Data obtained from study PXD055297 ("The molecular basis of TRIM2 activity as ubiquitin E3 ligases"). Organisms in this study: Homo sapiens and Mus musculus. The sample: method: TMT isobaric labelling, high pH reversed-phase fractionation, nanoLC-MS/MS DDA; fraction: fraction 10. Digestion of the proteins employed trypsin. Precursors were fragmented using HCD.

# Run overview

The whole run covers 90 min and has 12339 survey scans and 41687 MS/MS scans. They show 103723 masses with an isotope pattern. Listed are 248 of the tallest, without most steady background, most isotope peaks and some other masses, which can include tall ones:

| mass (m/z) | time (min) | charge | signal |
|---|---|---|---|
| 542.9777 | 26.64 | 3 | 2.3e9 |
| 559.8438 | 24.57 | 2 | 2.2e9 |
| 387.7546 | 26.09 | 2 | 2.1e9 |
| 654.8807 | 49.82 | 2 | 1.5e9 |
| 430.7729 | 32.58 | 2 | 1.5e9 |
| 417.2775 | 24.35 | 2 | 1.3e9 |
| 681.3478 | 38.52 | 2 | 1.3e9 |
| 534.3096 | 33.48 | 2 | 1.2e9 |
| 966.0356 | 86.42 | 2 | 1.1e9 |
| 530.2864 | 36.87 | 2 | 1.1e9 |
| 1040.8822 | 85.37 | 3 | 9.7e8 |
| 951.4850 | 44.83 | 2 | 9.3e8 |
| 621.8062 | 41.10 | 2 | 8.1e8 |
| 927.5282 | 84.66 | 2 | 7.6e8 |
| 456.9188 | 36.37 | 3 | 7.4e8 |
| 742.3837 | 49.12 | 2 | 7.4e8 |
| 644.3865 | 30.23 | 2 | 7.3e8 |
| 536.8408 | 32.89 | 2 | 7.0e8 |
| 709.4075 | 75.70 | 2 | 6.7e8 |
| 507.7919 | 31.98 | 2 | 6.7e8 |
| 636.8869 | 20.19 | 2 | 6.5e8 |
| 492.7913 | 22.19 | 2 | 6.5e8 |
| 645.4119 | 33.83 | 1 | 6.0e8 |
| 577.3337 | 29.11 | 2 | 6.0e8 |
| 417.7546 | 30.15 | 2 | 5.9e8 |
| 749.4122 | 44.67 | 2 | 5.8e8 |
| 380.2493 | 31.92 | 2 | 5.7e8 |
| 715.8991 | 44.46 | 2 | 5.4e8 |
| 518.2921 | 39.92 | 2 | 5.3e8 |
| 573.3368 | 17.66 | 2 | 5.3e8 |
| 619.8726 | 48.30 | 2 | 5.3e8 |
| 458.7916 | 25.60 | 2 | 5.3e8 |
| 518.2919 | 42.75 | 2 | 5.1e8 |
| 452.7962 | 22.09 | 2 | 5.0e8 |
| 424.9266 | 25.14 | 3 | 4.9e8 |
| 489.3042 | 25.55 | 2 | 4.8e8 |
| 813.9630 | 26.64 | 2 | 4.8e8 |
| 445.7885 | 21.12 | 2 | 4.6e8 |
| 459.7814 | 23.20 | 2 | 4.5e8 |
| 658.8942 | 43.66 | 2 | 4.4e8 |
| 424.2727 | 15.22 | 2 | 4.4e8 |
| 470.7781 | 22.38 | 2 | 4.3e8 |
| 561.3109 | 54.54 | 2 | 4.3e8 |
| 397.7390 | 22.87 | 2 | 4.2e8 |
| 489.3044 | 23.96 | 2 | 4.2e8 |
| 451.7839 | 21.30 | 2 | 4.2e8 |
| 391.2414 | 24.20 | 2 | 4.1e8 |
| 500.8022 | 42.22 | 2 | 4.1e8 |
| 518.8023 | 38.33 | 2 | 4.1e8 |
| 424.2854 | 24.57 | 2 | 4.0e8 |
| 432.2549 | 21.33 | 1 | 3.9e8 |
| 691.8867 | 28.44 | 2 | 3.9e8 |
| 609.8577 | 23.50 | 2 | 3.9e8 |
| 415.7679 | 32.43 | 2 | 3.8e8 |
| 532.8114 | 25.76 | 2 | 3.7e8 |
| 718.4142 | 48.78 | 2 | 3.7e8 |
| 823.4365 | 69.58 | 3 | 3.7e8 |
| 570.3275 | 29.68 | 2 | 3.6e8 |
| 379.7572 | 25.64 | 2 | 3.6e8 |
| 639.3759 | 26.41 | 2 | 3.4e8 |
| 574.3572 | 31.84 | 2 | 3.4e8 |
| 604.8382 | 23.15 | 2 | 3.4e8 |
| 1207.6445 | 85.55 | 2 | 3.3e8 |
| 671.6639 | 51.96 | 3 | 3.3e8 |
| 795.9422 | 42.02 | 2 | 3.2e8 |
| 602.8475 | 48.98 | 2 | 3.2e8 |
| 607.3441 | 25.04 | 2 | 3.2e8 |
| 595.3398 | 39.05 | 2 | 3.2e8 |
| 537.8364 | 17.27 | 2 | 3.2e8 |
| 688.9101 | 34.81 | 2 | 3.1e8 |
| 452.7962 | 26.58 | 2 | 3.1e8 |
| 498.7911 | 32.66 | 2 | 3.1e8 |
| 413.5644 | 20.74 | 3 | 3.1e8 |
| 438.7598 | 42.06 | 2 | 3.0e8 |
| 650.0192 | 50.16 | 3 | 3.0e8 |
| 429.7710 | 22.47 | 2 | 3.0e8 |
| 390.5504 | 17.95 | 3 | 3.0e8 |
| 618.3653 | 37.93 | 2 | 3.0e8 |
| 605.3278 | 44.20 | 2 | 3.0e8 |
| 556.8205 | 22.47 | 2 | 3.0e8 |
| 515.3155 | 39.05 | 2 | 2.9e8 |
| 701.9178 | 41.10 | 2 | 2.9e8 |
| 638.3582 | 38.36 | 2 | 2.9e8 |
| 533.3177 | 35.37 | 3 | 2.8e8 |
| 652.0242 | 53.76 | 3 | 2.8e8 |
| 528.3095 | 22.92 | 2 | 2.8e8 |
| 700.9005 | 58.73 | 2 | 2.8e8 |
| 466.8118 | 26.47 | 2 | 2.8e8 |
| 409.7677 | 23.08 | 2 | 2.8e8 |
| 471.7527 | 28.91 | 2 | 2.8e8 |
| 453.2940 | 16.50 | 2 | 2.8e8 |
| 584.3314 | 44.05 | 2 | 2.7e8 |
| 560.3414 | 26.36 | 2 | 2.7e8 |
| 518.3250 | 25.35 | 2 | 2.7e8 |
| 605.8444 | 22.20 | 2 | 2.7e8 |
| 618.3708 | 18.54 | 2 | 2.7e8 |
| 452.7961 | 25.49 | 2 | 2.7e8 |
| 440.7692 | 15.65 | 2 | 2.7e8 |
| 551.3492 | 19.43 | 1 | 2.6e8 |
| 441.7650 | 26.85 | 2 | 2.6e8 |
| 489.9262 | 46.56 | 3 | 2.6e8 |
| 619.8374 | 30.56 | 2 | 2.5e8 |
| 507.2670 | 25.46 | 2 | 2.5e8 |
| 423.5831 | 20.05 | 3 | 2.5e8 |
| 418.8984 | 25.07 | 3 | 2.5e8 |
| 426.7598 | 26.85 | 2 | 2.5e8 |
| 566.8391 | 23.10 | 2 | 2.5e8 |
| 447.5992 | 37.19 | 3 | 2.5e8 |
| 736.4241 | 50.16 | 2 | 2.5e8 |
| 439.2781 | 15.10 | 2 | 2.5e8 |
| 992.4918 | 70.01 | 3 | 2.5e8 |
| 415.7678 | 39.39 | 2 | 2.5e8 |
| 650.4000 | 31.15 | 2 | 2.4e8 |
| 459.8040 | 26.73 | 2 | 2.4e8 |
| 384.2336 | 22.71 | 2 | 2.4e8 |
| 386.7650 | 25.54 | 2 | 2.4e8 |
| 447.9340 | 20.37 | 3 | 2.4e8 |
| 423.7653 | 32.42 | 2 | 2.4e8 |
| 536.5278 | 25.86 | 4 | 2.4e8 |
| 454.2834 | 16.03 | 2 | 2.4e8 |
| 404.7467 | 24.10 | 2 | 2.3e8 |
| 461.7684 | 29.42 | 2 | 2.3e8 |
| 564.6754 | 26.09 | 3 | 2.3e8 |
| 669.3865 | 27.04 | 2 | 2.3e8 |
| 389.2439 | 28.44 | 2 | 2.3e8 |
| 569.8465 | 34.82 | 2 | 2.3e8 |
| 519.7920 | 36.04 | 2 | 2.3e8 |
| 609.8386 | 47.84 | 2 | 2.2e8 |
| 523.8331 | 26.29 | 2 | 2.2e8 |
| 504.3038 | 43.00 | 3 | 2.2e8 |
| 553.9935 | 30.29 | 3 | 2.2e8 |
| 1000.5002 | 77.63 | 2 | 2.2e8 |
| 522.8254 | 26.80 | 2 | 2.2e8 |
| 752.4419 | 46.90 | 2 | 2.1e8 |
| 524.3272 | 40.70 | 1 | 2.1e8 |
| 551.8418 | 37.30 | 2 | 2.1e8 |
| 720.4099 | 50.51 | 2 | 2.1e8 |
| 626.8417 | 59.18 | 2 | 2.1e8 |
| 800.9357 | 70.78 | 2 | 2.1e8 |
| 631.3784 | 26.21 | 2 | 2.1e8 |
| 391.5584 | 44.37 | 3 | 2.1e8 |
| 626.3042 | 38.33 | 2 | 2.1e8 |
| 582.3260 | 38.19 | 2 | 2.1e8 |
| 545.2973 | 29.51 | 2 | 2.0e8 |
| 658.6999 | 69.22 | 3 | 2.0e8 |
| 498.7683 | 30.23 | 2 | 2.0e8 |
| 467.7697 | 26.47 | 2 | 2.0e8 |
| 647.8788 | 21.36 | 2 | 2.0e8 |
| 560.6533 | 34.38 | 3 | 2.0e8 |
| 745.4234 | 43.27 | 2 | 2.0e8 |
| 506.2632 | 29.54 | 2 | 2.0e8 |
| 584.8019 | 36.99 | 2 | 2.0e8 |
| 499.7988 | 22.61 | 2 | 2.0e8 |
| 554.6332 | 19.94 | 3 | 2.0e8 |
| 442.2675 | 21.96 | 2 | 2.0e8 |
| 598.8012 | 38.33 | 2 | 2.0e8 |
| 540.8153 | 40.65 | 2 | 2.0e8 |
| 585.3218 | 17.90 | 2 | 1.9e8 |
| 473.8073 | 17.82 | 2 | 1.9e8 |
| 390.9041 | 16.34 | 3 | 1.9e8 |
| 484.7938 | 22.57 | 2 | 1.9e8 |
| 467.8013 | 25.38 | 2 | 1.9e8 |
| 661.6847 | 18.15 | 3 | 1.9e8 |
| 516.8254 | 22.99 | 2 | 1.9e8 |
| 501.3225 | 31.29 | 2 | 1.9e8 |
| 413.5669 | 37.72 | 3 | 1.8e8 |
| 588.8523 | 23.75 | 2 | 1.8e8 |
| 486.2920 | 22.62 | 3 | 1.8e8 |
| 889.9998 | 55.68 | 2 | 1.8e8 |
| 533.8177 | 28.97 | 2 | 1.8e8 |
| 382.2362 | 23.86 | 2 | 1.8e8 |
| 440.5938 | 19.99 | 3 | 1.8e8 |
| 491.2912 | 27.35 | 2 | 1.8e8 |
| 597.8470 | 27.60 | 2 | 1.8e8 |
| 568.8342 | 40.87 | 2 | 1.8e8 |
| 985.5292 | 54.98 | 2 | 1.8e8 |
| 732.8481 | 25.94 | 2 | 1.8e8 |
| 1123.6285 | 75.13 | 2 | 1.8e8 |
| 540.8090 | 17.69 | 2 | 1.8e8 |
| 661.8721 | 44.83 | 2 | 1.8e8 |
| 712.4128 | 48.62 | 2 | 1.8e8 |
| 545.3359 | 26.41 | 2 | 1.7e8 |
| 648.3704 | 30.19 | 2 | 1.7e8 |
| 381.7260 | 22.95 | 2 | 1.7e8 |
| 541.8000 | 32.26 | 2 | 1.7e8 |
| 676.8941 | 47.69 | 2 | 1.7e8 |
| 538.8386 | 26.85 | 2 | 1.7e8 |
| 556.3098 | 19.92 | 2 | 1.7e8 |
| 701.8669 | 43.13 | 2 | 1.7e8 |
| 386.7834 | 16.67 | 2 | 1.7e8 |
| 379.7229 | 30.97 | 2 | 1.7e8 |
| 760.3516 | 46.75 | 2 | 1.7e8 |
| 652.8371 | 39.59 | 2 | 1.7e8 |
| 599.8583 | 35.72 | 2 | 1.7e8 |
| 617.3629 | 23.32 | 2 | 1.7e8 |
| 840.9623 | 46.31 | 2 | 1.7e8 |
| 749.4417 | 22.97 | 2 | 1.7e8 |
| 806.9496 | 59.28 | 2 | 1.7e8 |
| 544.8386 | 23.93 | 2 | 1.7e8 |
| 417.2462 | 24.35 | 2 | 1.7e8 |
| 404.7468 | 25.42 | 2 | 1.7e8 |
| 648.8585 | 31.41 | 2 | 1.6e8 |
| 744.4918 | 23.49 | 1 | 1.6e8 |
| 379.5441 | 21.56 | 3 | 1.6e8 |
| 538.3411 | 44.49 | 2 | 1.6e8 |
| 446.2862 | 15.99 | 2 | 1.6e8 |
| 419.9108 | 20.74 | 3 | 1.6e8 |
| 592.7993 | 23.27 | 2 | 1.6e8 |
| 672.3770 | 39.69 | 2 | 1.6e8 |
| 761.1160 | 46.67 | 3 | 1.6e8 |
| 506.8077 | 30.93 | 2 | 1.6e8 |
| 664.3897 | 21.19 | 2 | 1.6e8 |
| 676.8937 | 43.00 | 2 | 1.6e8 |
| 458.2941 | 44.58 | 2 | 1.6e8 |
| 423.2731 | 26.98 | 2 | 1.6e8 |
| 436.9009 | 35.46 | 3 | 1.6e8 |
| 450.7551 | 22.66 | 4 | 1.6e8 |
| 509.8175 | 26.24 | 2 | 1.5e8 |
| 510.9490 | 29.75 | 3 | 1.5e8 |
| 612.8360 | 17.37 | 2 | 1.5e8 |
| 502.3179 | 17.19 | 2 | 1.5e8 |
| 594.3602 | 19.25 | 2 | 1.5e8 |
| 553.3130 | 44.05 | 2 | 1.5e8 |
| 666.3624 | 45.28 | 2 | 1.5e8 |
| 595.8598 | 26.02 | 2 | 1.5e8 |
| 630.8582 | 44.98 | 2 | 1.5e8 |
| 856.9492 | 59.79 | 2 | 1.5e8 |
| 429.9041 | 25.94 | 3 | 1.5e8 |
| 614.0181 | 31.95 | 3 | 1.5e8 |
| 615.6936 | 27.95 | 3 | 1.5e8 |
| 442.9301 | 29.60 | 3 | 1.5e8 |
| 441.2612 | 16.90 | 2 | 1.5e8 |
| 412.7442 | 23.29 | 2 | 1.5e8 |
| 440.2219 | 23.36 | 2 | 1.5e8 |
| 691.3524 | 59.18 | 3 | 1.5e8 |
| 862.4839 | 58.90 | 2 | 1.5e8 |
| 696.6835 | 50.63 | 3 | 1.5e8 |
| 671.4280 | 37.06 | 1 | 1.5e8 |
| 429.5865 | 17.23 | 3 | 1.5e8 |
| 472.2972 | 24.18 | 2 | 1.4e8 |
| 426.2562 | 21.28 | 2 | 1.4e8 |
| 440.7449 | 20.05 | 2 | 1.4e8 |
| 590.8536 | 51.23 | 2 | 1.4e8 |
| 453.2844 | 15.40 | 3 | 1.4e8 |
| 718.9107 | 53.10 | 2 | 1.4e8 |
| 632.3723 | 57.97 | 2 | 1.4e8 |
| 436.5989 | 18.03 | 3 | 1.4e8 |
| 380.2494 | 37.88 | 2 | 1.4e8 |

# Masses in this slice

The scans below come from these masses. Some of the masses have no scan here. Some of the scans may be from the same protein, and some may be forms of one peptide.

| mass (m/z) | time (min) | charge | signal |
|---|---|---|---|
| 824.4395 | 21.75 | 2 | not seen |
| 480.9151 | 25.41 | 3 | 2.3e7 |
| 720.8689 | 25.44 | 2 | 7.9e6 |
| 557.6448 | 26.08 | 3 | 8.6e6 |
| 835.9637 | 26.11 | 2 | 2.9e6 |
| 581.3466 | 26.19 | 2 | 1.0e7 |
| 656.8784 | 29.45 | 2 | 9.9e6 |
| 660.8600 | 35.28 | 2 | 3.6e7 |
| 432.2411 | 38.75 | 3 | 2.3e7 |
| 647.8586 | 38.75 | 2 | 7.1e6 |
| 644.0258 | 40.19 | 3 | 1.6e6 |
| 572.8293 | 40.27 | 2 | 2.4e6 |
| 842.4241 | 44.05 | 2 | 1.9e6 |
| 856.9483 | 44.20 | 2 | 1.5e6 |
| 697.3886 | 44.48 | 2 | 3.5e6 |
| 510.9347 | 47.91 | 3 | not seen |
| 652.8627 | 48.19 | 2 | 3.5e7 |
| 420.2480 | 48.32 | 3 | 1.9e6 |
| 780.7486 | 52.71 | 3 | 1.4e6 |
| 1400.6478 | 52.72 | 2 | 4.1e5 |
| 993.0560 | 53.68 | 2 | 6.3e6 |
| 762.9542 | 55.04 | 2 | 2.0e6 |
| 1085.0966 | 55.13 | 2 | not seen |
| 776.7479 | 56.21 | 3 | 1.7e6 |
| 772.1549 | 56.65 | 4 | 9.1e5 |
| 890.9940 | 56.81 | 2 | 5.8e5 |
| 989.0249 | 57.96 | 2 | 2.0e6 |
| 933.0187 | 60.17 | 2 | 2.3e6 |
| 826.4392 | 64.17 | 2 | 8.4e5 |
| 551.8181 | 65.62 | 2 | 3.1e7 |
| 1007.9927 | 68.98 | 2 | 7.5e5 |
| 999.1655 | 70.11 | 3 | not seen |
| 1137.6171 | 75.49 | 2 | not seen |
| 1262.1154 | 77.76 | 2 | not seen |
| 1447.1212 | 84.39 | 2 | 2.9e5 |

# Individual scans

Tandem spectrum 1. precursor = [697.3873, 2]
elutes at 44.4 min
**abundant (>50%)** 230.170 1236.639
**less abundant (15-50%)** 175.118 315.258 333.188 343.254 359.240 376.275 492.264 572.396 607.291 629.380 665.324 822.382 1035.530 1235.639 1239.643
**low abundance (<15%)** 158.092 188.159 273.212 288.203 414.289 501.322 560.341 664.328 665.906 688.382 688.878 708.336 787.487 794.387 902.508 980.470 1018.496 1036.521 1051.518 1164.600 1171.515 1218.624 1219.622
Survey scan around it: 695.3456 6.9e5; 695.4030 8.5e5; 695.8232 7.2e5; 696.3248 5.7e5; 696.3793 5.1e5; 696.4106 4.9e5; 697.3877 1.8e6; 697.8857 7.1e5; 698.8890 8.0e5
Peptide matches:
  [+229.1629]-LASQYQDAIR	99%
From: Neutral alpha-glucosidase AB (Ganab, Q8BHN3)
Matched peaks: 175.118 y1; 288.203 y2; 359.240 y3; 980.470 y8; 1051.518 y9; 343.254 b1; 414.289 b2; 501.322 b3; 629.380 b4; 1035.530 b7; 158.092 y1-NH3; 1018.496 b7-NH3; 315.258 a1; 688.382 precursor-H2O^2; 688.878 precursor-NH3^2; 230.170 tag ion

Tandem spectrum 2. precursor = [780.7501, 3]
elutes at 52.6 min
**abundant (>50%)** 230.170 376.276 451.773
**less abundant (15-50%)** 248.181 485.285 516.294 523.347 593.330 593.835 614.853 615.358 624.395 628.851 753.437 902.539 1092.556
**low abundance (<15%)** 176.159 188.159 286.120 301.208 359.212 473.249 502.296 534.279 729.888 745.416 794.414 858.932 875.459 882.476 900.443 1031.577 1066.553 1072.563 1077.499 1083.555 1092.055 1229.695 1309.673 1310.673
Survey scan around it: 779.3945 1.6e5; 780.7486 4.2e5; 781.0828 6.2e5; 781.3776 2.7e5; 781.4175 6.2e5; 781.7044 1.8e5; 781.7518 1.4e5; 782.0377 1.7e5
Peptide matches:
  [+229.1629]-AEK[+229.1629]DEPGAW[+15.9949]EETFK[+229.1629]	85%
From: Neutral alpha-glucosidase AB (Ganab, Q8BHN3)
Matched peaks: 376.276 y1; 523.347 y2; 624.395 y3; 753.437 y4; 882.476 y5; 1309.673 y9; 301.208 b1; 902.539 b4; 451.773 b4^2; 1031.577 b5; 516.294 b5^2; 593.330 b7^2; 628.851 b8^2; 729.888 b9^2; 794.414 b10^2; 858.932 b11^2; 1066.553 y6-H2O; 900.443 b12-H2O^2; 230.170 tag ion; 593.835 b7^2 iso1; 1310.673 y9 iso1

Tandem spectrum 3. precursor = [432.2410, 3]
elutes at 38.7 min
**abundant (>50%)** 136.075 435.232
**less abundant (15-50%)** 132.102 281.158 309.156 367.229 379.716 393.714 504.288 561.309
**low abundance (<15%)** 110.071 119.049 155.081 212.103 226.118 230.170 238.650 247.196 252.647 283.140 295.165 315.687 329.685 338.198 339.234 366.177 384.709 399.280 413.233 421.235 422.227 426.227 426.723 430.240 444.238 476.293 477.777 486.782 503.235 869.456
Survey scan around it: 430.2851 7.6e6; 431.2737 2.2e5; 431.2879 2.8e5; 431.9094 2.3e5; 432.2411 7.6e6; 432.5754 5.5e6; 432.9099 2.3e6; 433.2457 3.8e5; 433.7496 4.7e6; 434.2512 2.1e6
Peptide matches:
  [+229.1629]-HHGPQTLYL	99%
From: Neutral alpha-glucosidase AB (Ganab, Q8BHN3)
Matched peaks: 132.102 y1; 295.165 y2; 367.229 b1; 504.288 b2; 252.647 b2^2; 561.309 b3; 281.158 b3^2; 329.685 b4^2; 393.714 b5^2; 444.238 b6^2; 384.709 b5-H2O^2; 869.456 b6-H2O; 435.232 b6-H2O^2; 339.234 a1; 476.293 a2; 155.081 internal GP; 226.118 internal PQ; 283.140 internal GPQ; 110.071 imm. H; 136.075 imm. Y; 230.170 tag ion

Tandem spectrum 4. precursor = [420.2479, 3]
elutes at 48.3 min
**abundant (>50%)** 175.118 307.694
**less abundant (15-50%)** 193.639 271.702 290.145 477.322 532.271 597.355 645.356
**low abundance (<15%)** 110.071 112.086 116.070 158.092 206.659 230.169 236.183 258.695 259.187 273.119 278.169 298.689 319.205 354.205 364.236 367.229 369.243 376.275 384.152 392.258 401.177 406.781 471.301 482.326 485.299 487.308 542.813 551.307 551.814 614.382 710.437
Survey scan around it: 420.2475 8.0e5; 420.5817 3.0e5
Peptide matches:
  [+229.1629]-RLDLLEDR	99%
From: Neutral alpha-glucosidase AB (Ganab, Q8BHN3)
Matched peaks: 175.118 y1; 290.145 y2; 532.271 y4; 645.356 y5; 193.639 b1^2; 614.382 b3; 307.694 b3^2; 364.236 b4^2; 485.299 b6^2; 542.813 b7^2; 158.092 y1-NH3; 273.119 y2-NH3; 401.177 y3-H2O; 482.326 b2-NH3; 597.355 b3-NH3; 298.689 b3-H2O^2; 710.437 b4-NH3; 112.086 imm. R-NH3; 230.169 tag ion

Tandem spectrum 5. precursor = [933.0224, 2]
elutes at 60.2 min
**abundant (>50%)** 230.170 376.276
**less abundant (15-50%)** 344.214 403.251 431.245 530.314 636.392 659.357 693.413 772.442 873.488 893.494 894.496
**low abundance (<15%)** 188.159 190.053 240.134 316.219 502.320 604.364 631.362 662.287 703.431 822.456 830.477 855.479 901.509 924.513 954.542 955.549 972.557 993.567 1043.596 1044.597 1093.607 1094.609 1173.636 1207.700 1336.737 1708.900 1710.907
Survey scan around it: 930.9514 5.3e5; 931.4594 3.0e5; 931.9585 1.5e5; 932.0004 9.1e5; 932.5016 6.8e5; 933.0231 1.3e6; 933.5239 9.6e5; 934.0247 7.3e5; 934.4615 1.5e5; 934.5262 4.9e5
Peptide matches:
  [+229.1629]-NSVELTVAEGPYK[+229.1629]	99%
From: Neutral alpha-glucosidase AB (Ganab, Q8BHN3)
Matched peaks: 376.276 y1; 636.392 y3; 693.413 y4; 822.456 y5; 893.494 y6; 1093.607 y8; 344.214 b1; 431.245 b2; 530.314 b3; 659.357 b4; 772.442 b5; 873.488 b6; 972.557 b7; 1043.596 b8; 855.479 b6-H2O; 954.542 b7-H2O; 316.219 a1; 403.251 a2; 502.320 a3; 631.362 a4; 924.513 precursor-NH3^2; 230.170 tag ion

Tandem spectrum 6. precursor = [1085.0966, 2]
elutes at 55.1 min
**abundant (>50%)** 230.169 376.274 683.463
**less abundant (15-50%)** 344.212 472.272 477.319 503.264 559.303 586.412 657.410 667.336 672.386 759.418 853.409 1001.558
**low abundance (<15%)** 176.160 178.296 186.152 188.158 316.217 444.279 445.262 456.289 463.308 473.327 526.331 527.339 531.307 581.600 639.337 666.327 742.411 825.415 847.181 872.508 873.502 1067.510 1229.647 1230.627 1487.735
Peptide matches:
  [+229.1629]-NQSLSLQNDQEPPLK[+229.1629]	99%
From: tRNA (guanine(37)-N(1))-methyltransferase (Trmt5, Q9D0C4)
Matched peaks: 376.274 y1; 586.412 y3; 683.463 y4; 344.212 b1; 472.272 b2; 559.303 b3; 672.386 b4; 759.418 b5; 872.508 b6; 316.217 a1; 444.279 a2; 531.307 a3; 230.169 tag ion

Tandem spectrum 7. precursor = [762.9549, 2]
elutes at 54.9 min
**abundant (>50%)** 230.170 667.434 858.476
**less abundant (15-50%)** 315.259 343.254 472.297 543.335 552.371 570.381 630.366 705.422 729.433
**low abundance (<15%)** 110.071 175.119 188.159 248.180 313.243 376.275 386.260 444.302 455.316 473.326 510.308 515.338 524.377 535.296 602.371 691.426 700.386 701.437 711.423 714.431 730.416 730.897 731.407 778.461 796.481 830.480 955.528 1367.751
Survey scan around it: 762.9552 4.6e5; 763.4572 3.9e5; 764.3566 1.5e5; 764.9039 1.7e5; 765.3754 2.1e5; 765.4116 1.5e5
Peptide matches:
  [+229.1629]-IEASVEPPK[+229.1629]P	99%
From: Opioid growth factor receptor (Ogfr, Q99PG2)
Matched peaks: 473.326 y2; 570.381 y3; 667.434 y4; 796.481 y5; 343.254 b1; 472.297 b2; 543.335 b3; 630.366 b4; 729.433 b5; 858.476 b6; 955.528 b7; 705.422 b9^2; 455.316 y2-H2O; 552.371 y3-H2O; 778.461 y5-H2O; 711.423 b5-H2O; 315.259 a1; 444.302 a2; 515.338 a3; 602.371 a4; 701.437 a5; 830.480 a6; 230.170 tag ion

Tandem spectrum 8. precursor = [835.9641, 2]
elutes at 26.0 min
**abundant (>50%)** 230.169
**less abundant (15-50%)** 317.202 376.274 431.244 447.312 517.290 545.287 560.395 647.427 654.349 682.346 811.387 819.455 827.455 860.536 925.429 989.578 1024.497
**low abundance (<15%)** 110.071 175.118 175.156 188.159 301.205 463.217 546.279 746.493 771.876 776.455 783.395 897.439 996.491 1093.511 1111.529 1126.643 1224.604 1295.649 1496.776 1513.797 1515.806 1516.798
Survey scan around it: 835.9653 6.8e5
Peptide matches:
  [+229.1629]-SNNHENVSLAK[+229.1629]	99%
From: YTH domain-containing protein 1 (Ythdc1, E9Q5K9)
Matched peaks: 376.274 y1; 447.312 y2; 560.395 y3; 647.427 y4; 746.493 y5; 860.536 y6; 989.578 y7; 1126.643 y8; 317.202 b1; 431.244 b2; 545.287 b3; 682.346 b4; 811.387 b5; 925.429 b6; 463.217 b6^2; 1024.497 b7; 1111.529 b8; 1224.604 b9; 1295.649 b10; 1093.511 b8-H2O; 517.290 a3; 654.349 a4; 783.395 a5; 897.439 a6; 827.455 precursor-NH3^2; 110.071 imm. H; 230.169 tag ion

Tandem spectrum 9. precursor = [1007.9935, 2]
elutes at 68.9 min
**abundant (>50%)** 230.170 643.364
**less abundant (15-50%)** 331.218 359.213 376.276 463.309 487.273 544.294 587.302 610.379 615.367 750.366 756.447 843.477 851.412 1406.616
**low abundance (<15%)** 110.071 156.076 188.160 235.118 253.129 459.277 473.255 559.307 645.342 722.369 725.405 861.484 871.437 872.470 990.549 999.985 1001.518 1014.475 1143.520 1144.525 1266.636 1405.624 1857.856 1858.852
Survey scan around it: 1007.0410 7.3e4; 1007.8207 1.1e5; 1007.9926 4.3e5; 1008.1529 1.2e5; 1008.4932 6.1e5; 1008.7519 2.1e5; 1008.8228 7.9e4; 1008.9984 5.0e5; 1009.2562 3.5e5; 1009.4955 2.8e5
Peptide matches:
  [+229.1629]-ENNYTYEFDFSK[+229.1629]	99%
From: tRNA (guanine(37)-N(1))-methyltransferase (Trmt5, Q9D0C4)
Matched peaks: 376.276 y1; 463.309 y2; 610.379 y3; 725.405 y4; 872.470 y5; 1001.518 y6; 359.213 b1; 473.255 b2; 587.302 b3; 750.366 b4; 851.412 b5; 1014.475 b6; 1143.520 b7; 1405.624 b9; 331.218 a1; 559.307 a3; 722.369 a4; 230.170 tag ion; 1144.525 b7 iso1

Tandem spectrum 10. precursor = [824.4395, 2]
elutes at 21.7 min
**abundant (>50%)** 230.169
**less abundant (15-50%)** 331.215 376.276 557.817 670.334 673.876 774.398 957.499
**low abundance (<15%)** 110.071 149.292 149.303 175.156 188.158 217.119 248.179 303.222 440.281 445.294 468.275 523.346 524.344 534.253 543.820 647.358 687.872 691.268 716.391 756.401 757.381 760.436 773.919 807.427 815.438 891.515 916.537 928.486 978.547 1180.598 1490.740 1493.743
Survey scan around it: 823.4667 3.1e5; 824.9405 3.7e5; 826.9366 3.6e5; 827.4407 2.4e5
Peptide matches:
  [+229.1629]-THSDSK[+229.1629]PYGPT	99%
From: Neutral alpha-glucosidase AB (Ganab, Q8BHN3)
Matched peaks: 217.119 y2; 534.253 y5; 891.515 y6; 978.547 y7; 1180.598 y9; 331.215 b1; 468.275 b2; 670.334 b4; 757.381 b5; 557.817 b6^2; 687.872 b8^2; 716.391 b9^2; 756.401 b10-NH3^2; 303.222 a1; 440.281 a2; 815.438 precursor-H2O^2; 647.358 internal SDSK[+229.1629]; 110.071 imm. H; 230.169 tag ion

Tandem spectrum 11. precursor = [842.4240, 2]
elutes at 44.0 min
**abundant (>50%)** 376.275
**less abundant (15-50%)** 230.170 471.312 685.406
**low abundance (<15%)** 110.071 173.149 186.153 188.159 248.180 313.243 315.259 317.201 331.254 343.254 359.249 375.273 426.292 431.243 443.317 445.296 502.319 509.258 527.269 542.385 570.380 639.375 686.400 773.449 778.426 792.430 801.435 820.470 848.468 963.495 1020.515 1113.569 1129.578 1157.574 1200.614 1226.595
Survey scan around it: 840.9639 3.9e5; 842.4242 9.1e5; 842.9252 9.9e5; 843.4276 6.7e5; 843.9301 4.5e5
Peptide matches:
  [+229.1629]-IQVDYDGHC[+47.9847]K[+229.1629]	90%
From: Follistatin-related protein 1 (Fstl1, Q62356)
Matched peaks: 376.275 y1; 527.269 y2; 343.254 b1; 471.312 b2; 570.380 b3; 685.406 b4; 848.468 b5; 963.495 b6; 1020.515 b7; 1157.574 b8; 359.249 y1-NH3; 509.258 y2-H2O; 315.259 a1; 443.317 a2; 542.385 a3; 820.470 a5; 1129.578 a8; 110.071 imm. H; 230.170 tag ion

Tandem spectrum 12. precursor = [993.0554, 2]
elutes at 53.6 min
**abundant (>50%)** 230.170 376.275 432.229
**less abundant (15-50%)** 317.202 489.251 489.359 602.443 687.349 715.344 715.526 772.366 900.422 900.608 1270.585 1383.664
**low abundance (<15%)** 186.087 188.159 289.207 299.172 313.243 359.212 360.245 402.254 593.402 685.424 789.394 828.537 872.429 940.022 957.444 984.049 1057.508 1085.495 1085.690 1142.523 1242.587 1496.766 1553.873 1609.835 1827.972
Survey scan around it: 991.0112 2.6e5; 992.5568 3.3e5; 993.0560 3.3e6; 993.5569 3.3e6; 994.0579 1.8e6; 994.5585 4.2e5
Peptide matches:
  [+229.1629]-SDGPEGQGQGQLLIK[+229.1629]	99%
From: Nucleoporin NUP188 (Nup188, Q6ZQH8)
Matched peaks: 376.275 y1; 489.359 y2; 602.443 y3; 715.526 y4; 900.608 y6; 1085.690 y8; 1553.873 y13; 317.202 b1; 432.229 b2; 489.251 b3; 715.344 b5; 772.366 b6; 900.422 b7; 957.444 b8; 1085.495 b9; 1142.523 b10; 1270.585 b11; 1383.664 b12; 1496.766 b13; 1609.835 b14; 289.207 a1; 687.349 a5; 872.429 a7; 1057.508 a9; 1242.587 a11; 984.049 precursor-H2O^2; 186.087 internal GQ; 299.172 internal GQL; 230.170 tag ion

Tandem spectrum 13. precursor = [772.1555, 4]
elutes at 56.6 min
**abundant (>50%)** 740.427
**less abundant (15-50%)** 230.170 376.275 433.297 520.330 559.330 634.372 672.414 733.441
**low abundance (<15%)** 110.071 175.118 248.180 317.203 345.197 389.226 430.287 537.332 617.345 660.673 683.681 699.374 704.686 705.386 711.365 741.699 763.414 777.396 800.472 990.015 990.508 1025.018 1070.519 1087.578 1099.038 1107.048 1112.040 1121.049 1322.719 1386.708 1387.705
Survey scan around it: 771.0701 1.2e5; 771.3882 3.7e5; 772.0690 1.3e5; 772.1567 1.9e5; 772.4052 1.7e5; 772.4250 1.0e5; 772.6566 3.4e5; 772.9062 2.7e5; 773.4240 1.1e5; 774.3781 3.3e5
Peptide matches:
  [+229.1629]-SIELQATDGHDRPLTDC[+57.0215]TIVNSGK[+229.1629]	99%
From: Peptidyl-prolyl cis-trans isomerase C (Ppic, P30412)
Matched peaks: 376.275 y1; 433.297 y2; 520.330 y3; 634.372 y4; 733.441 y5; 317.203 b1; 430.287 b2; 559.330 b3; 672.414 b4; 800.472 b5; 1087.578 b8; 990.015 b16^2; 617.345 y4-NH3; 1099.038 y18-H2O^2; 1112.040 b18-NH3^2; 110.071 imm. H; 230.170 tag ion

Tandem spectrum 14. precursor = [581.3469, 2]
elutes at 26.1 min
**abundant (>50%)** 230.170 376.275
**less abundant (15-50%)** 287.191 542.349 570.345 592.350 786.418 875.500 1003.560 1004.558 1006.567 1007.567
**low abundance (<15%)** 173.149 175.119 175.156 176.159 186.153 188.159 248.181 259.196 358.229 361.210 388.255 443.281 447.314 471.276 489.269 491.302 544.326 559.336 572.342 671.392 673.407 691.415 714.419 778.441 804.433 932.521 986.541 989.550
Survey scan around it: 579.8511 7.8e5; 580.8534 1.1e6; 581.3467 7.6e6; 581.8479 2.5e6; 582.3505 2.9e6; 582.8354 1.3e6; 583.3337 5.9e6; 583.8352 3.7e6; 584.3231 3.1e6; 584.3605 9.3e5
Peptide matches:
  [+229.1629]-GPSVTDK[+229.1629]	99%
From: Peptidyl-prolyl cis-trans isomerase C (Ppic, P30412)
Matched peaks: 376.275 y1; 491.302 y2; 592.350 y3; 691.415 y4; 875.500 y6; 287.191 b1; 471.276 b3; 570.345 b4; 671.392 b5; 786.418 b6; 673.407 y4-H2O; 259.196 a1; 443.281 a3; 542.349 a4; 572.342 precursor-H2O^2; 230.170 tag ion

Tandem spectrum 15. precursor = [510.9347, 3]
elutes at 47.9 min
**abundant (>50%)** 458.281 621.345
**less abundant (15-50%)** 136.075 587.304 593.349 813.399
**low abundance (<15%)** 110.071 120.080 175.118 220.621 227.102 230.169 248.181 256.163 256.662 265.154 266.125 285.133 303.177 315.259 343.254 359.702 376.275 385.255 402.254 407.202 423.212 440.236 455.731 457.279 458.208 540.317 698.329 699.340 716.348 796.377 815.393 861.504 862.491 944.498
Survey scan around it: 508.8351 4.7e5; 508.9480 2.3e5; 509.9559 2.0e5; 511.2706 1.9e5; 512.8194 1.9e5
Peptide matches:
  [+229.1629]-IDYPPEFHQR	99%
From: YTH domain-containing protein 1 (Ythdc1, E9Q5K9)
Matched peaks: 175.118 y1; 303.177 y2; 440.236 y3; 220.621 y3^2; 587.304 y4; 716.348 y5; 813.399 y6; 407.202 y6^2; 455.731 y7^2; 343.254 b1; 458.281 b2; 621.345 b3; 944.498 b6; 423.212 y3-NH3; 698.329 y5-H2O; 796.377 y6-NH3; 315.259 a1; 593.349 a3; 227.102 internal PE; 266.125 internal HQ; 285.133 internal FH; 110.071 imm. H; 120.080 imm. F; 136.075 imm. Y; 230.169 tag ion

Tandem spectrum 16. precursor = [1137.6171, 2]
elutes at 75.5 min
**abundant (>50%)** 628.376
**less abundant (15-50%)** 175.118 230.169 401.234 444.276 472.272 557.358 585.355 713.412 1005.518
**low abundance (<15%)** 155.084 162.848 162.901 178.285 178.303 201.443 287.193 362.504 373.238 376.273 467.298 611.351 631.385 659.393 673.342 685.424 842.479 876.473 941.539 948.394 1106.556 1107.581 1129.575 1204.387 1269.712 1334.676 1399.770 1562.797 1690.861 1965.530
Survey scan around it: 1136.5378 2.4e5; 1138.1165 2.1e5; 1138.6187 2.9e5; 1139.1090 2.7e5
Peptide matches:
  [+229.1629]-GNALQYETVQVVDSGPVLR	99%
From: Plexin-A4 (Plxna4, Q80UG2)
Matched peaks: 175.118 y1; 628.376 y6; 842.479 y8; 941.539 y9; 1269.712 y12; 287.193 b1; 401.234 b2; 472.272 b3; 585.355 b4; 713.412 b5; 876.473 b6; 1005.518 b7; 1106.556 b8; 467.298 y4-NH3; 611.351 y6-NH3; 373.238 a2; 444.276 a3; 557.358 a4; 230.169 tag ion

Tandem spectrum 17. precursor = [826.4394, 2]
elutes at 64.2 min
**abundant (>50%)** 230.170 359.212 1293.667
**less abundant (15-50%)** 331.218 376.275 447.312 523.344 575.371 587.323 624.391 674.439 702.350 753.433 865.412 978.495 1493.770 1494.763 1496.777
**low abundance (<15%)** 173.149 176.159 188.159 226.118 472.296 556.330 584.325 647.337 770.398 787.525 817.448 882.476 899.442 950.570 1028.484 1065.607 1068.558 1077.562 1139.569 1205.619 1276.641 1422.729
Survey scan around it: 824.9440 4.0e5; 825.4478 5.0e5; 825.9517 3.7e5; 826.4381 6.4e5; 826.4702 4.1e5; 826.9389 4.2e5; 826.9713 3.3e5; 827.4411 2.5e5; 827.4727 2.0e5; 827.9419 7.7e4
Relative to scan 2, this peptide measures about 688.36 Da lighter. Recurring here: scan 2's y1, y2, y3, y4 and y5.
Peptide matches:
  [+229.1629]-EPGAWEETFK[+229.1629]	99%
From: Neutral alpha-glucosidase AB (Ganab, Q8BHN3)
Matched peaks: 376.275 y1; 523.344 y2; 624.391 y3; 753.433 y4; 882.476 y5; 1068.558 y6; 1293.667 y9; 647.337 y9^2; 359.212 b1; 584.325 b4; 770.398 b5; 899.442 b6; 1028.484 b7; 1276.641 y9-NH3; 331.218 a1; 556.330 a4; 226.118 internal PGA; 230.170 tag ion

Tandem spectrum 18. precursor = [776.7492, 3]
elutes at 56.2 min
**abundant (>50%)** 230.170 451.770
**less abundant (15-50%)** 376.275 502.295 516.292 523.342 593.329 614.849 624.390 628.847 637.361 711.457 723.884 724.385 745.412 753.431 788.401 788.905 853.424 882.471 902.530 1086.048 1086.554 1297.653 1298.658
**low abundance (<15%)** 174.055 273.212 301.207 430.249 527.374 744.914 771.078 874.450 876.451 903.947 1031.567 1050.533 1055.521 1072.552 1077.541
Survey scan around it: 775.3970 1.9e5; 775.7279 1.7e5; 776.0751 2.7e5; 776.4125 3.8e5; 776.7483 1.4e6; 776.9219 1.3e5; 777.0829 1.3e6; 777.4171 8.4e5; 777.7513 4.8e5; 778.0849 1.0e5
Compared with scan 2, the neutral mass is about 12.00 Da lighter. Recurring here: scan 2's b5^2, b7^2, b8^2, y1, y2, y3, y4 and y5. Moved by the same mass, divided by the ion's charge: that scan's b9^2 to 723.884, b10^2 to 788.401, y9 to 1297.653.
Peptide matches:
  [+229.1629]-AEK[+229.1629]DEPGAW[+3.9949]EETFK[+229.1629]	90%
From: Neutral alpha-glucosidase AB (Ganab, Q8BHN3)
Matched peaks: 376.275 y1; 523.342 y2; 624.390 y3; 753.431 y4; 882.471 y5; 1072.552 y6; 1297.653 y9; 301.207 b1; 430.249 b2; 902.530 b4; 451.770 b4^2; 1031.567 b5; 516.292 b5^2; 593.329 b7^2; 628.847 b8^2; 723.884 b9^2; 788.401 b10^2; 1055.521 y6-NH3; 273.212 a1; 771.078 precursor-NH3^3; 230.170 tag ion; 724.385 b9^2 iso1; 788.905 b10^2 iso1; 1298.658 y9 iso1

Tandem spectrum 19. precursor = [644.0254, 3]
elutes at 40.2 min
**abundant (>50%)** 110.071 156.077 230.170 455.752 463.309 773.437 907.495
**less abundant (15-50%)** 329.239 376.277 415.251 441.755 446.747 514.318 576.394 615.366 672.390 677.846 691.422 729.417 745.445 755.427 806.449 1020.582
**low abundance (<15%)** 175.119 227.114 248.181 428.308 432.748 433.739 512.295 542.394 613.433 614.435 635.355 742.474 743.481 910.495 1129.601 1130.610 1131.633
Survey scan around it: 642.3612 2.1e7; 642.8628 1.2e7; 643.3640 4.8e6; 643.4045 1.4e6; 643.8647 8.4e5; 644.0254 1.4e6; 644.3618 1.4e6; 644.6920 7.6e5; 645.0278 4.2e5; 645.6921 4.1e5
Peptide matches:
  [+229.1629]-GQVTGTHLTN[+0.9840]DISK[+229.1629]	99%
From: Sterol-4-alpha-carboxylate 3-dehydrogenase, decarboxylating (Nsdhl, Q9R1J0)
Matched peaks: 376.277 y1; 463.309 y2; 576.394 y3; 691.422 y4; 806.449 y5; 907.495 y6; 1020.582 y7; 415.251 b2; 514.318 b3; 615.366 b4; 672.390 b5; 773.437 b6; 910.495 b7; 455.752 b7^2; 512.295 b8^2; 677.846 b11^2; 755.427 b6-H2O; 446.747 b7-H2O^2; 745.445 a6; 110.071 imm. H; 230.170 tag ion

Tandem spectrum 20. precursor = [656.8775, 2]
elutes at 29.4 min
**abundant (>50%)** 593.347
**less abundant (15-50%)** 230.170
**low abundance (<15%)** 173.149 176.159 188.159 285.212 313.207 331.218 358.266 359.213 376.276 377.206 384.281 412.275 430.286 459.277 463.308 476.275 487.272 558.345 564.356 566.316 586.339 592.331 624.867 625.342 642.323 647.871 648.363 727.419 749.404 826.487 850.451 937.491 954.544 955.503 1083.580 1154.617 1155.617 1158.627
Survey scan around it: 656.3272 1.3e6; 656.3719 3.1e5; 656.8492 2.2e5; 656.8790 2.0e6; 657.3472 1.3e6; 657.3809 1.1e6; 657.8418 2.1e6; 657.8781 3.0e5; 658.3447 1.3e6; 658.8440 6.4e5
Peptide matches:
  [+229.1629]-EQVYTSK[+229.1629]	99%
From: Plexin-A4 (Plxna4, Q80UG2)
Matched peaks: 376.276 y1; 463.308 y2; 564.356 y3; 727.419 y4; 826.487 y5; 954.544 y6; 359.213 b1; 487.272 b2; 586.339 b3; 749.404 b4; 850.451 b5; 937.491 b6; 358.266 y1-H2O; 331.218 a1; 459.277 a2; 558.345 a3; 647.871 precursor-H2O^2; 648.363 precursor-NH3^2; 230.170 tag ion

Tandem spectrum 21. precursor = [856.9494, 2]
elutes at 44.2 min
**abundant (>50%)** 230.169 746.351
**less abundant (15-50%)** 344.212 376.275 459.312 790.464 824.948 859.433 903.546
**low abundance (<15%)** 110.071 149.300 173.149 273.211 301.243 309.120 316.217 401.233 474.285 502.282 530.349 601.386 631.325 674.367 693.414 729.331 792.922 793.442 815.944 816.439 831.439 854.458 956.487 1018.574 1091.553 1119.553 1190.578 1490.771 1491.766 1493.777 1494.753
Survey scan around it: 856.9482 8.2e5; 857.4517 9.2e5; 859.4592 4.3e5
Peptide matches:
  [+229.1629]-NGTEDLPYAM[+15.9949]K[+229.1629]	99%
From: Sterol-4-alpha-carboxylate 3-dehydrogenase, decarboxylating (Nsdhl, Q9R1J0)
Matched peaks: 376.275 y1; 854.458 y5; 344.212 b1; 401.233 b2; 502.282 b3; 631.325 b4; 746.351 b5; 859.433 b6; 956.487 b7; 1119.553 b8; 1190.578 b9; 459.312 y2-CH4SO; 530.349 y3-CH4SO; 693.414 y4-CH4SO; 790.464 y5-CH4SO; 903.546 y6-CH4SO; 1018.574 y7-CH4SO; 729.331 b5-NH3; 316.217 a1; 474.285 a3; 831.439 a6; 1091.553 a8; 824.948 precursor-CH4SO^2; 230.169 tag ion

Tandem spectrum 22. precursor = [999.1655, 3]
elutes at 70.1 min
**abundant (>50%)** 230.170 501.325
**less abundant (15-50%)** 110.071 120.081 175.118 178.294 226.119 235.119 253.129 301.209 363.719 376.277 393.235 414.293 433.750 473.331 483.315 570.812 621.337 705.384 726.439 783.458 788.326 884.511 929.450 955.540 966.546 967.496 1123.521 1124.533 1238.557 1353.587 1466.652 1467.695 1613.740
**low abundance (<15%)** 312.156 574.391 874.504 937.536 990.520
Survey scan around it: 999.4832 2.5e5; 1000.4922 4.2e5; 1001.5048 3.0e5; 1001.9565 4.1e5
Peptide matches:
  [+229.1629]-ALSPQGTAQGELFLDDGHTFNYQTR	99%
From: Neutral alpha-glucosidase AB (Ganab, Q8BHN3)
Matched peaks: 175.118 y1; 929.450 y7; 1123.521 y9; 1238.557 y10; 1353.587 y11; 1613.740 y13; 301.209 b1; 414.293 b2; 501.325 b3; 726.439 b5; 783.458 b6; 884.511 b7; 955.540 b8; 483.315 b3-H2O; 937.536 b8-H2O; 473.331 a3; 226.119 internal PQ; 110.071 imm. H; 120.081 imm. F; 230.170 tag ion; 1124.533 y9 iso1

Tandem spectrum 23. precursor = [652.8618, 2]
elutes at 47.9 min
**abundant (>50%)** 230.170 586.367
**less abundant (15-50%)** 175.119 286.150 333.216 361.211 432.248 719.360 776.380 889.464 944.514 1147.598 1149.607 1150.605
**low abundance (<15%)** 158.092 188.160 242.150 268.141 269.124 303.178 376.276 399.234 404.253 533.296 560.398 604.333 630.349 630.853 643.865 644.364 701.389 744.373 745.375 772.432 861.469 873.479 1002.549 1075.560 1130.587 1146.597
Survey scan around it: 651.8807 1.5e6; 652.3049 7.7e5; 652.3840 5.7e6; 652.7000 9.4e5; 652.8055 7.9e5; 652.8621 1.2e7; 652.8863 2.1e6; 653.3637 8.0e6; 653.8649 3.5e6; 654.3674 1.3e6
Peptide matches:
  [+229.1629]-MATADGLIQR	99%
From: Neutral alpha-glucosidase AB (Ganab, Q8BHN3)
Matched peaks: 175.119 y1; 303.178 y2; 586.367 y5; 701.389 y6; 772.432 y7; 873.479 y8; 944.514 y9; 361.211 b1; 432.248 b2; 533.296 b3; 604.333 b4; 719.360 b5; 776.380 b6; 889.464 b7; 1002.549 b8; 158.092 y1-NH3; 286.150 y2-NH3; 399.234 y3-NH3; 333.216 a1; 404.253 a2; 861.469 a7; 242.150 internal IQ; 230.170 tag ion

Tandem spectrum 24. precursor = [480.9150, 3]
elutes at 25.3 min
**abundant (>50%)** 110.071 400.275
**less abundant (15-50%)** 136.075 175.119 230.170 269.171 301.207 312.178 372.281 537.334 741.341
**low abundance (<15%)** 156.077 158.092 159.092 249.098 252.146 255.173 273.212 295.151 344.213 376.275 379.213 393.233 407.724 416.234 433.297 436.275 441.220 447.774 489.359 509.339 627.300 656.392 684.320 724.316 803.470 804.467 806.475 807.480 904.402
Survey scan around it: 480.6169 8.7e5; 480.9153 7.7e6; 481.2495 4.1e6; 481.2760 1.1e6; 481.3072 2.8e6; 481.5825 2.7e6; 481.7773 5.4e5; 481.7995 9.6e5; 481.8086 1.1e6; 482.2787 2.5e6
Peptide matches:
  [+229.1629]-AVHYGGWEHR	99%
From: Neutral alpha-glucosidase AB (Ganab, Q8BHN3)
Matched peaks: 175.119 y1; 312.178 y2; 441.220 y3; 627.300 y4; 684.320 y5; 741.341 y6; 904.402 y7; 301.207 b1; 400.275 b2; 537.334 b3; 269.171 b3^2; 379.213 b5^2; 407.724 b6^2; 158.092 y1-NH3; 295.151 y2-NH3; 724.316 y6-NH3; 273.212 a1; 372.281 a2; 509.339 a3; 110.071 imm. H; 136.075 imm. Y; 159.092 imm. W; 230.170 tag ion

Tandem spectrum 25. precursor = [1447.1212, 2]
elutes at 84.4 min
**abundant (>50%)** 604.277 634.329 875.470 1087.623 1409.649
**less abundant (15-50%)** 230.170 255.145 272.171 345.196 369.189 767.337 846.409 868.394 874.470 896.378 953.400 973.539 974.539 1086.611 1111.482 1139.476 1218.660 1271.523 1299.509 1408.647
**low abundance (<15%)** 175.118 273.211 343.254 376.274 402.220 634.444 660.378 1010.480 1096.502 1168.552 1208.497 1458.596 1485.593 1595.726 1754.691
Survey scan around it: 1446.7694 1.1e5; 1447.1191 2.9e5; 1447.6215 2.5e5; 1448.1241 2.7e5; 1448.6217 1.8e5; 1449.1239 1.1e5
Peptide matches:
  [+229.1629]-DGSDYEGWC[+57.0215]WPGSASYPDFTNPR	99%
From: Neutral alpha-glucosidase AB (Ganab, Q8BHN3)
Matched peaks: 175.118 y1; 272.171 y2; 634.329 y5; 846.409 y7; 1096.502 y9; 1408.647 y13; 345.196 b1; 402.220 b2; 604.277 b4; 767.337 b5; 896.378 b6; 953.400 b7; 1139.476 b8; 1299.509 b9; 1485.593 b10; 255.145 y2-NH3; 369.189 y3-NH3; 1111.482 a8; 1271.523 a9; 230.170 tag ion; 1409.649 y13 iso1

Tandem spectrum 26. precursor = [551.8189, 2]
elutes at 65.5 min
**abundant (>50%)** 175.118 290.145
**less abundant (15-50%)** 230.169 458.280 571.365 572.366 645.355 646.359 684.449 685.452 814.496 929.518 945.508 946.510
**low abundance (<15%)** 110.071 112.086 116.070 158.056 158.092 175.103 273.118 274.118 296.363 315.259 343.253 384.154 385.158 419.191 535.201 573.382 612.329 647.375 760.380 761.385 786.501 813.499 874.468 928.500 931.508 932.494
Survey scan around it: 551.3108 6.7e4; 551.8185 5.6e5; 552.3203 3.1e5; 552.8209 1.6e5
Compared with scan 4, this peptide measures about 156.10 Da lighter. Shared peaks include scan 4's y1, y2 and y5. Shifted by that mass: that scan's b3 to 458.280 (b2 here).
Peptide matches:
  [+229.1629]-LDLLEDR	99%
From: Neutral alpha-glucosidase AB (Ganab, Q8BHN3)
Matched peaks: 175.118 y1; 290.145 y2; 419.191 y3; 645.355 y5; 760.380 y6; 343.253 b1; 458.280 b2; 571.365 b3; 684.449 b4; 158.092 y1-NH3; 273.118 y2-NH3; 315.259 a1; 112.086 imm. R-NH3; 230.169 tag ion

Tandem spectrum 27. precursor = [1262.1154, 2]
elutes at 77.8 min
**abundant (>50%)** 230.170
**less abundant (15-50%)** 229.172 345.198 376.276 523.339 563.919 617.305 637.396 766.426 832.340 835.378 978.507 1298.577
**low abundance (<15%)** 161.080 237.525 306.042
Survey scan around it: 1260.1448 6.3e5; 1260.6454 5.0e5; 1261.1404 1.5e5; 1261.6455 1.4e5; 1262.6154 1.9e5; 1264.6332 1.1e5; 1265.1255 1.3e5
Peptide matches:
  [+229.1629]-DGTGGMSIYGETFPDENFK[+229.1629]	90%
From: Peptidyl-prolyl cis-trans isomerase C (Ppic, P30412)
Matched peaks: 376.276 y1; 523.339 y2; 637.396 y3; 766.426 y4; 978.507 y6; 345.198 b1; 617.305 b5; 835.378 b7; 230.170 tag ion

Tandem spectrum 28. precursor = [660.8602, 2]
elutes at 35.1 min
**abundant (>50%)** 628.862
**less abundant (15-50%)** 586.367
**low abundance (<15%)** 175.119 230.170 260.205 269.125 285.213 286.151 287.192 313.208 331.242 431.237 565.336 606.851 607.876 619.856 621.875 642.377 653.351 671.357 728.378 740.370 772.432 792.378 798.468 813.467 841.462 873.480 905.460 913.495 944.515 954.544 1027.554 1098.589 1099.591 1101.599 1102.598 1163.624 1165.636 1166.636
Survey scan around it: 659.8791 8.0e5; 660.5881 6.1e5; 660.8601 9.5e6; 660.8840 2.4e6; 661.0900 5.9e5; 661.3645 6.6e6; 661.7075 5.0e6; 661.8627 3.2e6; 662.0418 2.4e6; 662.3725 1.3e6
Against scan 23, this peptide measures about 16.00 Da heavier. Shared peaks include scan 23's y1, y5, y7, y8 and y9. Shifted by that mass: that scan's b6 to 792.378, b7 to 905.460.
Peptide matches:
  [+229.1629]-M[+15.9949]ATADGLIQR	99%
From: Neutral alpha-glucosidase AB (Ganab, Q8BHN3)
Matched peaks: 175.119 y1; 586.367 y5; 772.432 y7; 873.480 y8; 944.515 y9; 792.378 b6; 905.460 b7; 286.151 y2-NH3; 671.357 b5-CH4SO; 728.378 b6-CH4SO; 841.462 b7-CH4SO; 954.544 b8-CH4SO; 628.862 precursor-CH4SO^2; 230.170 tag ion

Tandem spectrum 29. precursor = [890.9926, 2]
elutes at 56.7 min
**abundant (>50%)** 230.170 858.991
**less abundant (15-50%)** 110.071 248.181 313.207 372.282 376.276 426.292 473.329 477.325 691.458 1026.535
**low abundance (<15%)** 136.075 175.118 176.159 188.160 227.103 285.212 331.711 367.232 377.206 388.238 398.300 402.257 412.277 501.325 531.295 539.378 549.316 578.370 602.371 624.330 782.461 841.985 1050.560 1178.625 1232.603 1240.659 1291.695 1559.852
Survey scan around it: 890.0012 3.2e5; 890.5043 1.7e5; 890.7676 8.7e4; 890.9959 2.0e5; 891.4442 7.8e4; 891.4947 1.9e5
Peptide matches:
  [+229.1629]-M[+15.9949]ILQDEDITTK[+229.1629]	99%
From: Plexin-A4 (Plxna4, Q80UG2)
Matched peaks: 376.276 y1; 477.325 y2; 578.370 y3; 691.458 y4; 1050.560 y7; 1178.625 y8; 1291.695 y9; 377.206 b1; 426.292 b2-CH4SO; 539.378 b3-CH4SO; 782.461 b5-CH4SO; 1026.535 b7-CH4SO; 1240.659 b9-CH4SO; 858.991 precursor-CH4SO^2; 230.170 tag ion

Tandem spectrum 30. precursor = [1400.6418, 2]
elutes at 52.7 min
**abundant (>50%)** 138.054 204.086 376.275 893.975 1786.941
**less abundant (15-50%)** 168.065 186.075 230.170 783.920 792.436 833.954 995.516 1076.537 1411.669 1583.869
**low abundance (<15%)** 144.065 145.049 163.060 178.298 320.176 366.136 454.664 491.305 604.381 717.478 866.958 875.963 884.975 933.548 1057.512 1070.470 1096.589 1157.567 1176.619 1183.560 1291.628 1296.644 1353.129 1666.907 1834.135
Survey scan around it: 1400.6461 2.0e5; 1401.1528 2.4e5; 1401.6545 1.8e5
Peptide matches:
  [+229.1629]-GSN[+1216.4229]YSEILDK[+229.1629]	90%
From: Follistatin-related protein 1 (Fstl1, Q62356)
Matched peaks: 376.275 y1; 491.305 y2; 604.381 y3; 717.478 y4; 933.548 y6; 1096.589 y7; 1076.537 b8-NH3; 138.054 ox HexNAc fragment; 144.065 ox HexNAc fragment; 168.065 ox HexNAc-2H2O; 186.075 ox HexNAc-H2O; 204.086 ox HexNAc; 366.136 ox HexHexNAc; 792.436 Y0^2; 893.975 Y1^2; 995.516 Y2^2; 1157.567 Y4^2; 1583.869 Y0; 1786.941 Y1; 230.170 tag ion

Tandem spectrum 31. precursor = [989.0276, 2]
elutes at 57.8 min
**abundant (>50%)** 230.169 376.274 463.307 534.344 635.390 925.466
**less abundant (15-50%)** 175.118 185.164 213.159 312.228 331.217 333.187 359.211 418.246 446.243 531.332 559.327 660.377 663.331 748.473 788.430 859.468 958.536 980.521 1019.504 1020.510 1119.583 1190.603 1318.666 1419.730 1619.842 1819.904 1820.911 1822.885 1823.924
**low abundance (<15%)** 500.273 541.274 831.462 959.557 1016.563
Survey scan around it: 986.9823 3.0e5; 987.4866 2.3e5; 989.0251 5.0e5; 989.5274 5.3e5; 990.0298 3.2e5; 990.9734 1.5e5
Peptide matches:
  [+229.1629]-ESLTQAVGLSTQAEGTR	99%
From: Nucleoporin NUP188 (Nup188, Q6ZQH8)
Matched peaks: 175.118 y1; 333.187 y3; 1019.504 y10; 359.211 b1; 446.243 b2; 559.327 b3; 660.377 b4; 788.430 b5; 859.468 b6; 958.536 b7; 331.217 a1; 418.246 a2; 531.332 a3; 230.169 tag ion

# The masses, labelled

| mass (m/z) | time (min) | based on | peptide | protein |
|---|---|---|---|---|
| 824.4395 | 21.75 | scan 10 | [+229.1629]-THSDSK[+229.1629]PYGPT | Ganab |
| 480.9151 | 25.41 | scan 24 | [+229.1629]-AVHYGGWEHR | Ganab |
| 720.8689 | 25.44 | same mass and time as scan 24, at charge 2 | [+229.1629]-AVHYGGWEHR | Ganab |
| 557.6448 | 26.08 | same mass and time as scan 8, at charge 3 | [+229.1629]-SNNHENVSLAK[+229.1629] | Ythdc1 |
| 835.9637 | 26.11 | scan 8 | [+229.1629]-SNNHENVSLAK[+229.1629] | Ythdc1 |
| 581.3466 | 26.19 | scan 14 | [+229.1629]-GPSVTDK[+229.1629] | Ppic |
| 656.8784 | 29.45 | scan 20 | [+229.1629]-EQVYTSK[+229.1629] | Plxna4 |
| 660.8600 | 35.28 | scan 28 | [+229.1629]-M[+15.9949]ATADGLIQR | Ganab |
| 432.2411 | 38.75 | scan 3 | [+229.1629]-HHGPQTLYL | Ganab |
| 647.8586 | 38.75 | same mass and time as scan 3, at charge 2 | [+229.1629]-HHGPQTLYL | Ganab |
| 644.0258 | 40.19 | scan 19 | [+229.1629]-GQVTGTHLTN[+0.9840]DISK[+229.1629] | Nsdhl |
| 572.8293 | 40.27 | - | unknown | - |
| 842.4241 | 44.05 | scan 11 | [+229.1629]-IQVDYDGHC[+47.9847]K[+229.1629] | Fstl1 |
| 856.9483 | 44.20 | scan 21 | [+229.1629]-NGTEDLPYAM[+15.9949]K[+229.1629] | Nsdhl |
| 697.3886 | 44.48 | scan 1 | [+229.1629]-LASQYQDAIR | Ganab |
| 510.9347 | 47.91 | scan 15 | [+229.1629]-IDYPPEFHQR | Ythdc1 |
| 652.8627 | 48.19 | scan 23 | [+229.1629]-MATADGLIQR | Ganab |
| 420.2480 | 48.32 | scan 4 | [+229.1629]-RLDLLEDR | Ganab |
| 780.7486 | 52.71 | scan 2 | [+229.1629]-AEK[+229.1629]DEPGAW[+15.9949]EETFK[+229.1629] | Ganab |
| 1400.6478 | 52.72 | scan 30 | [+229.1629]-GSN[+1216.4229]YSEILDK[+229.1629] | Fstl1 |
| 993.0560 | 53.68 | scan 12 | [+229.1629]-SDGPEGQGQGQLLIK[+229.1629] | Nup188 |
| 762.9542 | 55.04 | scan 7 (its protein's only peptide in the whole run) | [+229.1629]-IEASVEPPK[+229.1629]P | Ogfr (rests on one peptide) |
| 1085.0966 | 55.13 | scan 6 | [+229.1629]-NQSLSLQNDQEPPLK[+229.1629] | Trmt5 |
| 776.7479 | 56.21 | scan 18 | [+229.1629]-AEK[+229.1629]DEPGAW[+3.9949]EETFK[+229.1629] | Ganab |
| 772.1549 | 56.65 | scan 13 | [+229.1629]-SIELQATDGHDRPLTDC[+57.0215]TIVNSGK[+229.1629] | Ppic |
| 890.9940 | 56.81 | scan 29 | [+229.1629]-M[+15.9949]ILQDEDITTK[+229.1629] | Plxna4 |
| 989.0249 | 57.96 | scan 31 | [+229.1629]-ESLTQAVGLSTQAEGTR | Nup188 |
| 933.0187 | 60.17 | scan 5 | [+229.1629]-NSVELTVAEGPYK[+229.1629] | Ganab |
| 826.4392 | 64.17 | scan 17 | [+229.1629]-EPGAWEETFK[+229.1629] | Ganab |
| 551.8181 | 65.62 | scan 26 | [+229.1629]-LDLLEDR | Ganab |
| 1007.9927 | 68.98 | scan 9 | [+229.1629]-ENNYTYEFDFSK[+229.1629] | Trmt5 |
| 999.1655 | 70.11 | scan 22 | [+229.1629]-ALSPQGTAQGELFLDDGHTFNYQTR | Ganab |
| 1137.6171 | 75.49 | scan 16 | [+229.1629]-GNALQYETVQVVDSGPVLR | Plxna4 |
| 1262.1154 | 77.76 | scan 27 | [+229.1629]-DGTGGMSIYGETFPDENFK[+229.1629] | Ppic |
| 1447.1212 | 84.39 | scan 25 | [+229.1629]-DGSDYEGWC[+57.0215]WPGSASYPDFTNPR | Ganab |

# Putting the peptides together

- Scans 1, 2, 3, 4, 5, 10, 17, 18, 22, 23, 24, 25, 26 and 28: 12 peptides of Neutral alpha-glucosidase AB (Ganab, Q8BHN3). These scans cover residues 136-148, 157-164, 218-242, 494-516, 560-569, 581-590, 689-698, 785-793 and 833-857 of its 944 residues.
- Scans 6 and 9: 2 peptides of tRNA (guanine(37)-N(1))-methyltransferase (Trmt5, Q9D0C4). These scans cover residues 260-271 and 469-483 of its 501 residues.
- Scans 8 and 15: 2 peptides of YTH domain-containing protein 1 (Ythdc1, E9Q5K9). These scans cover residues 363-373 and 552-561 of its 736 residues.
- Scans 11 and 30: 2 peptides of Follistatin-related protein 1 (Fstl1, Q62356). These scans cover residues 88-97 and 140-149 of its 306 residues.
- Scans 12 and 31: 2 peptides of Nucleoporin NUP188 (Nup188, Q6ZQH8). These scans cover residues 798-812 and 1639-1655 of its 1759 residues.
- Scans 13, 14 and 27: 3 peptides of Peptidyl-prolyl cis-trans isomerase C (Ppic, P30412). These scans cover residues 33-39, 105-123 and 175-198 of its 212 residues.
- Scans 16, 20 and 29: 3 peptides of Plexin-A4 (Plxna4, Q80UG2). These scans cover residues 272-278, 464-482 and 1562-1572 of its 1893 residues.
- Scans 19 and 21: 2 peptides of Sterol-4-alpha-carboxylate 3-dehydrogenase, decarboxylating (Nsdhl, Q9R1J0). These scans cover residues 12-25 and 146-156 of its 362 residues.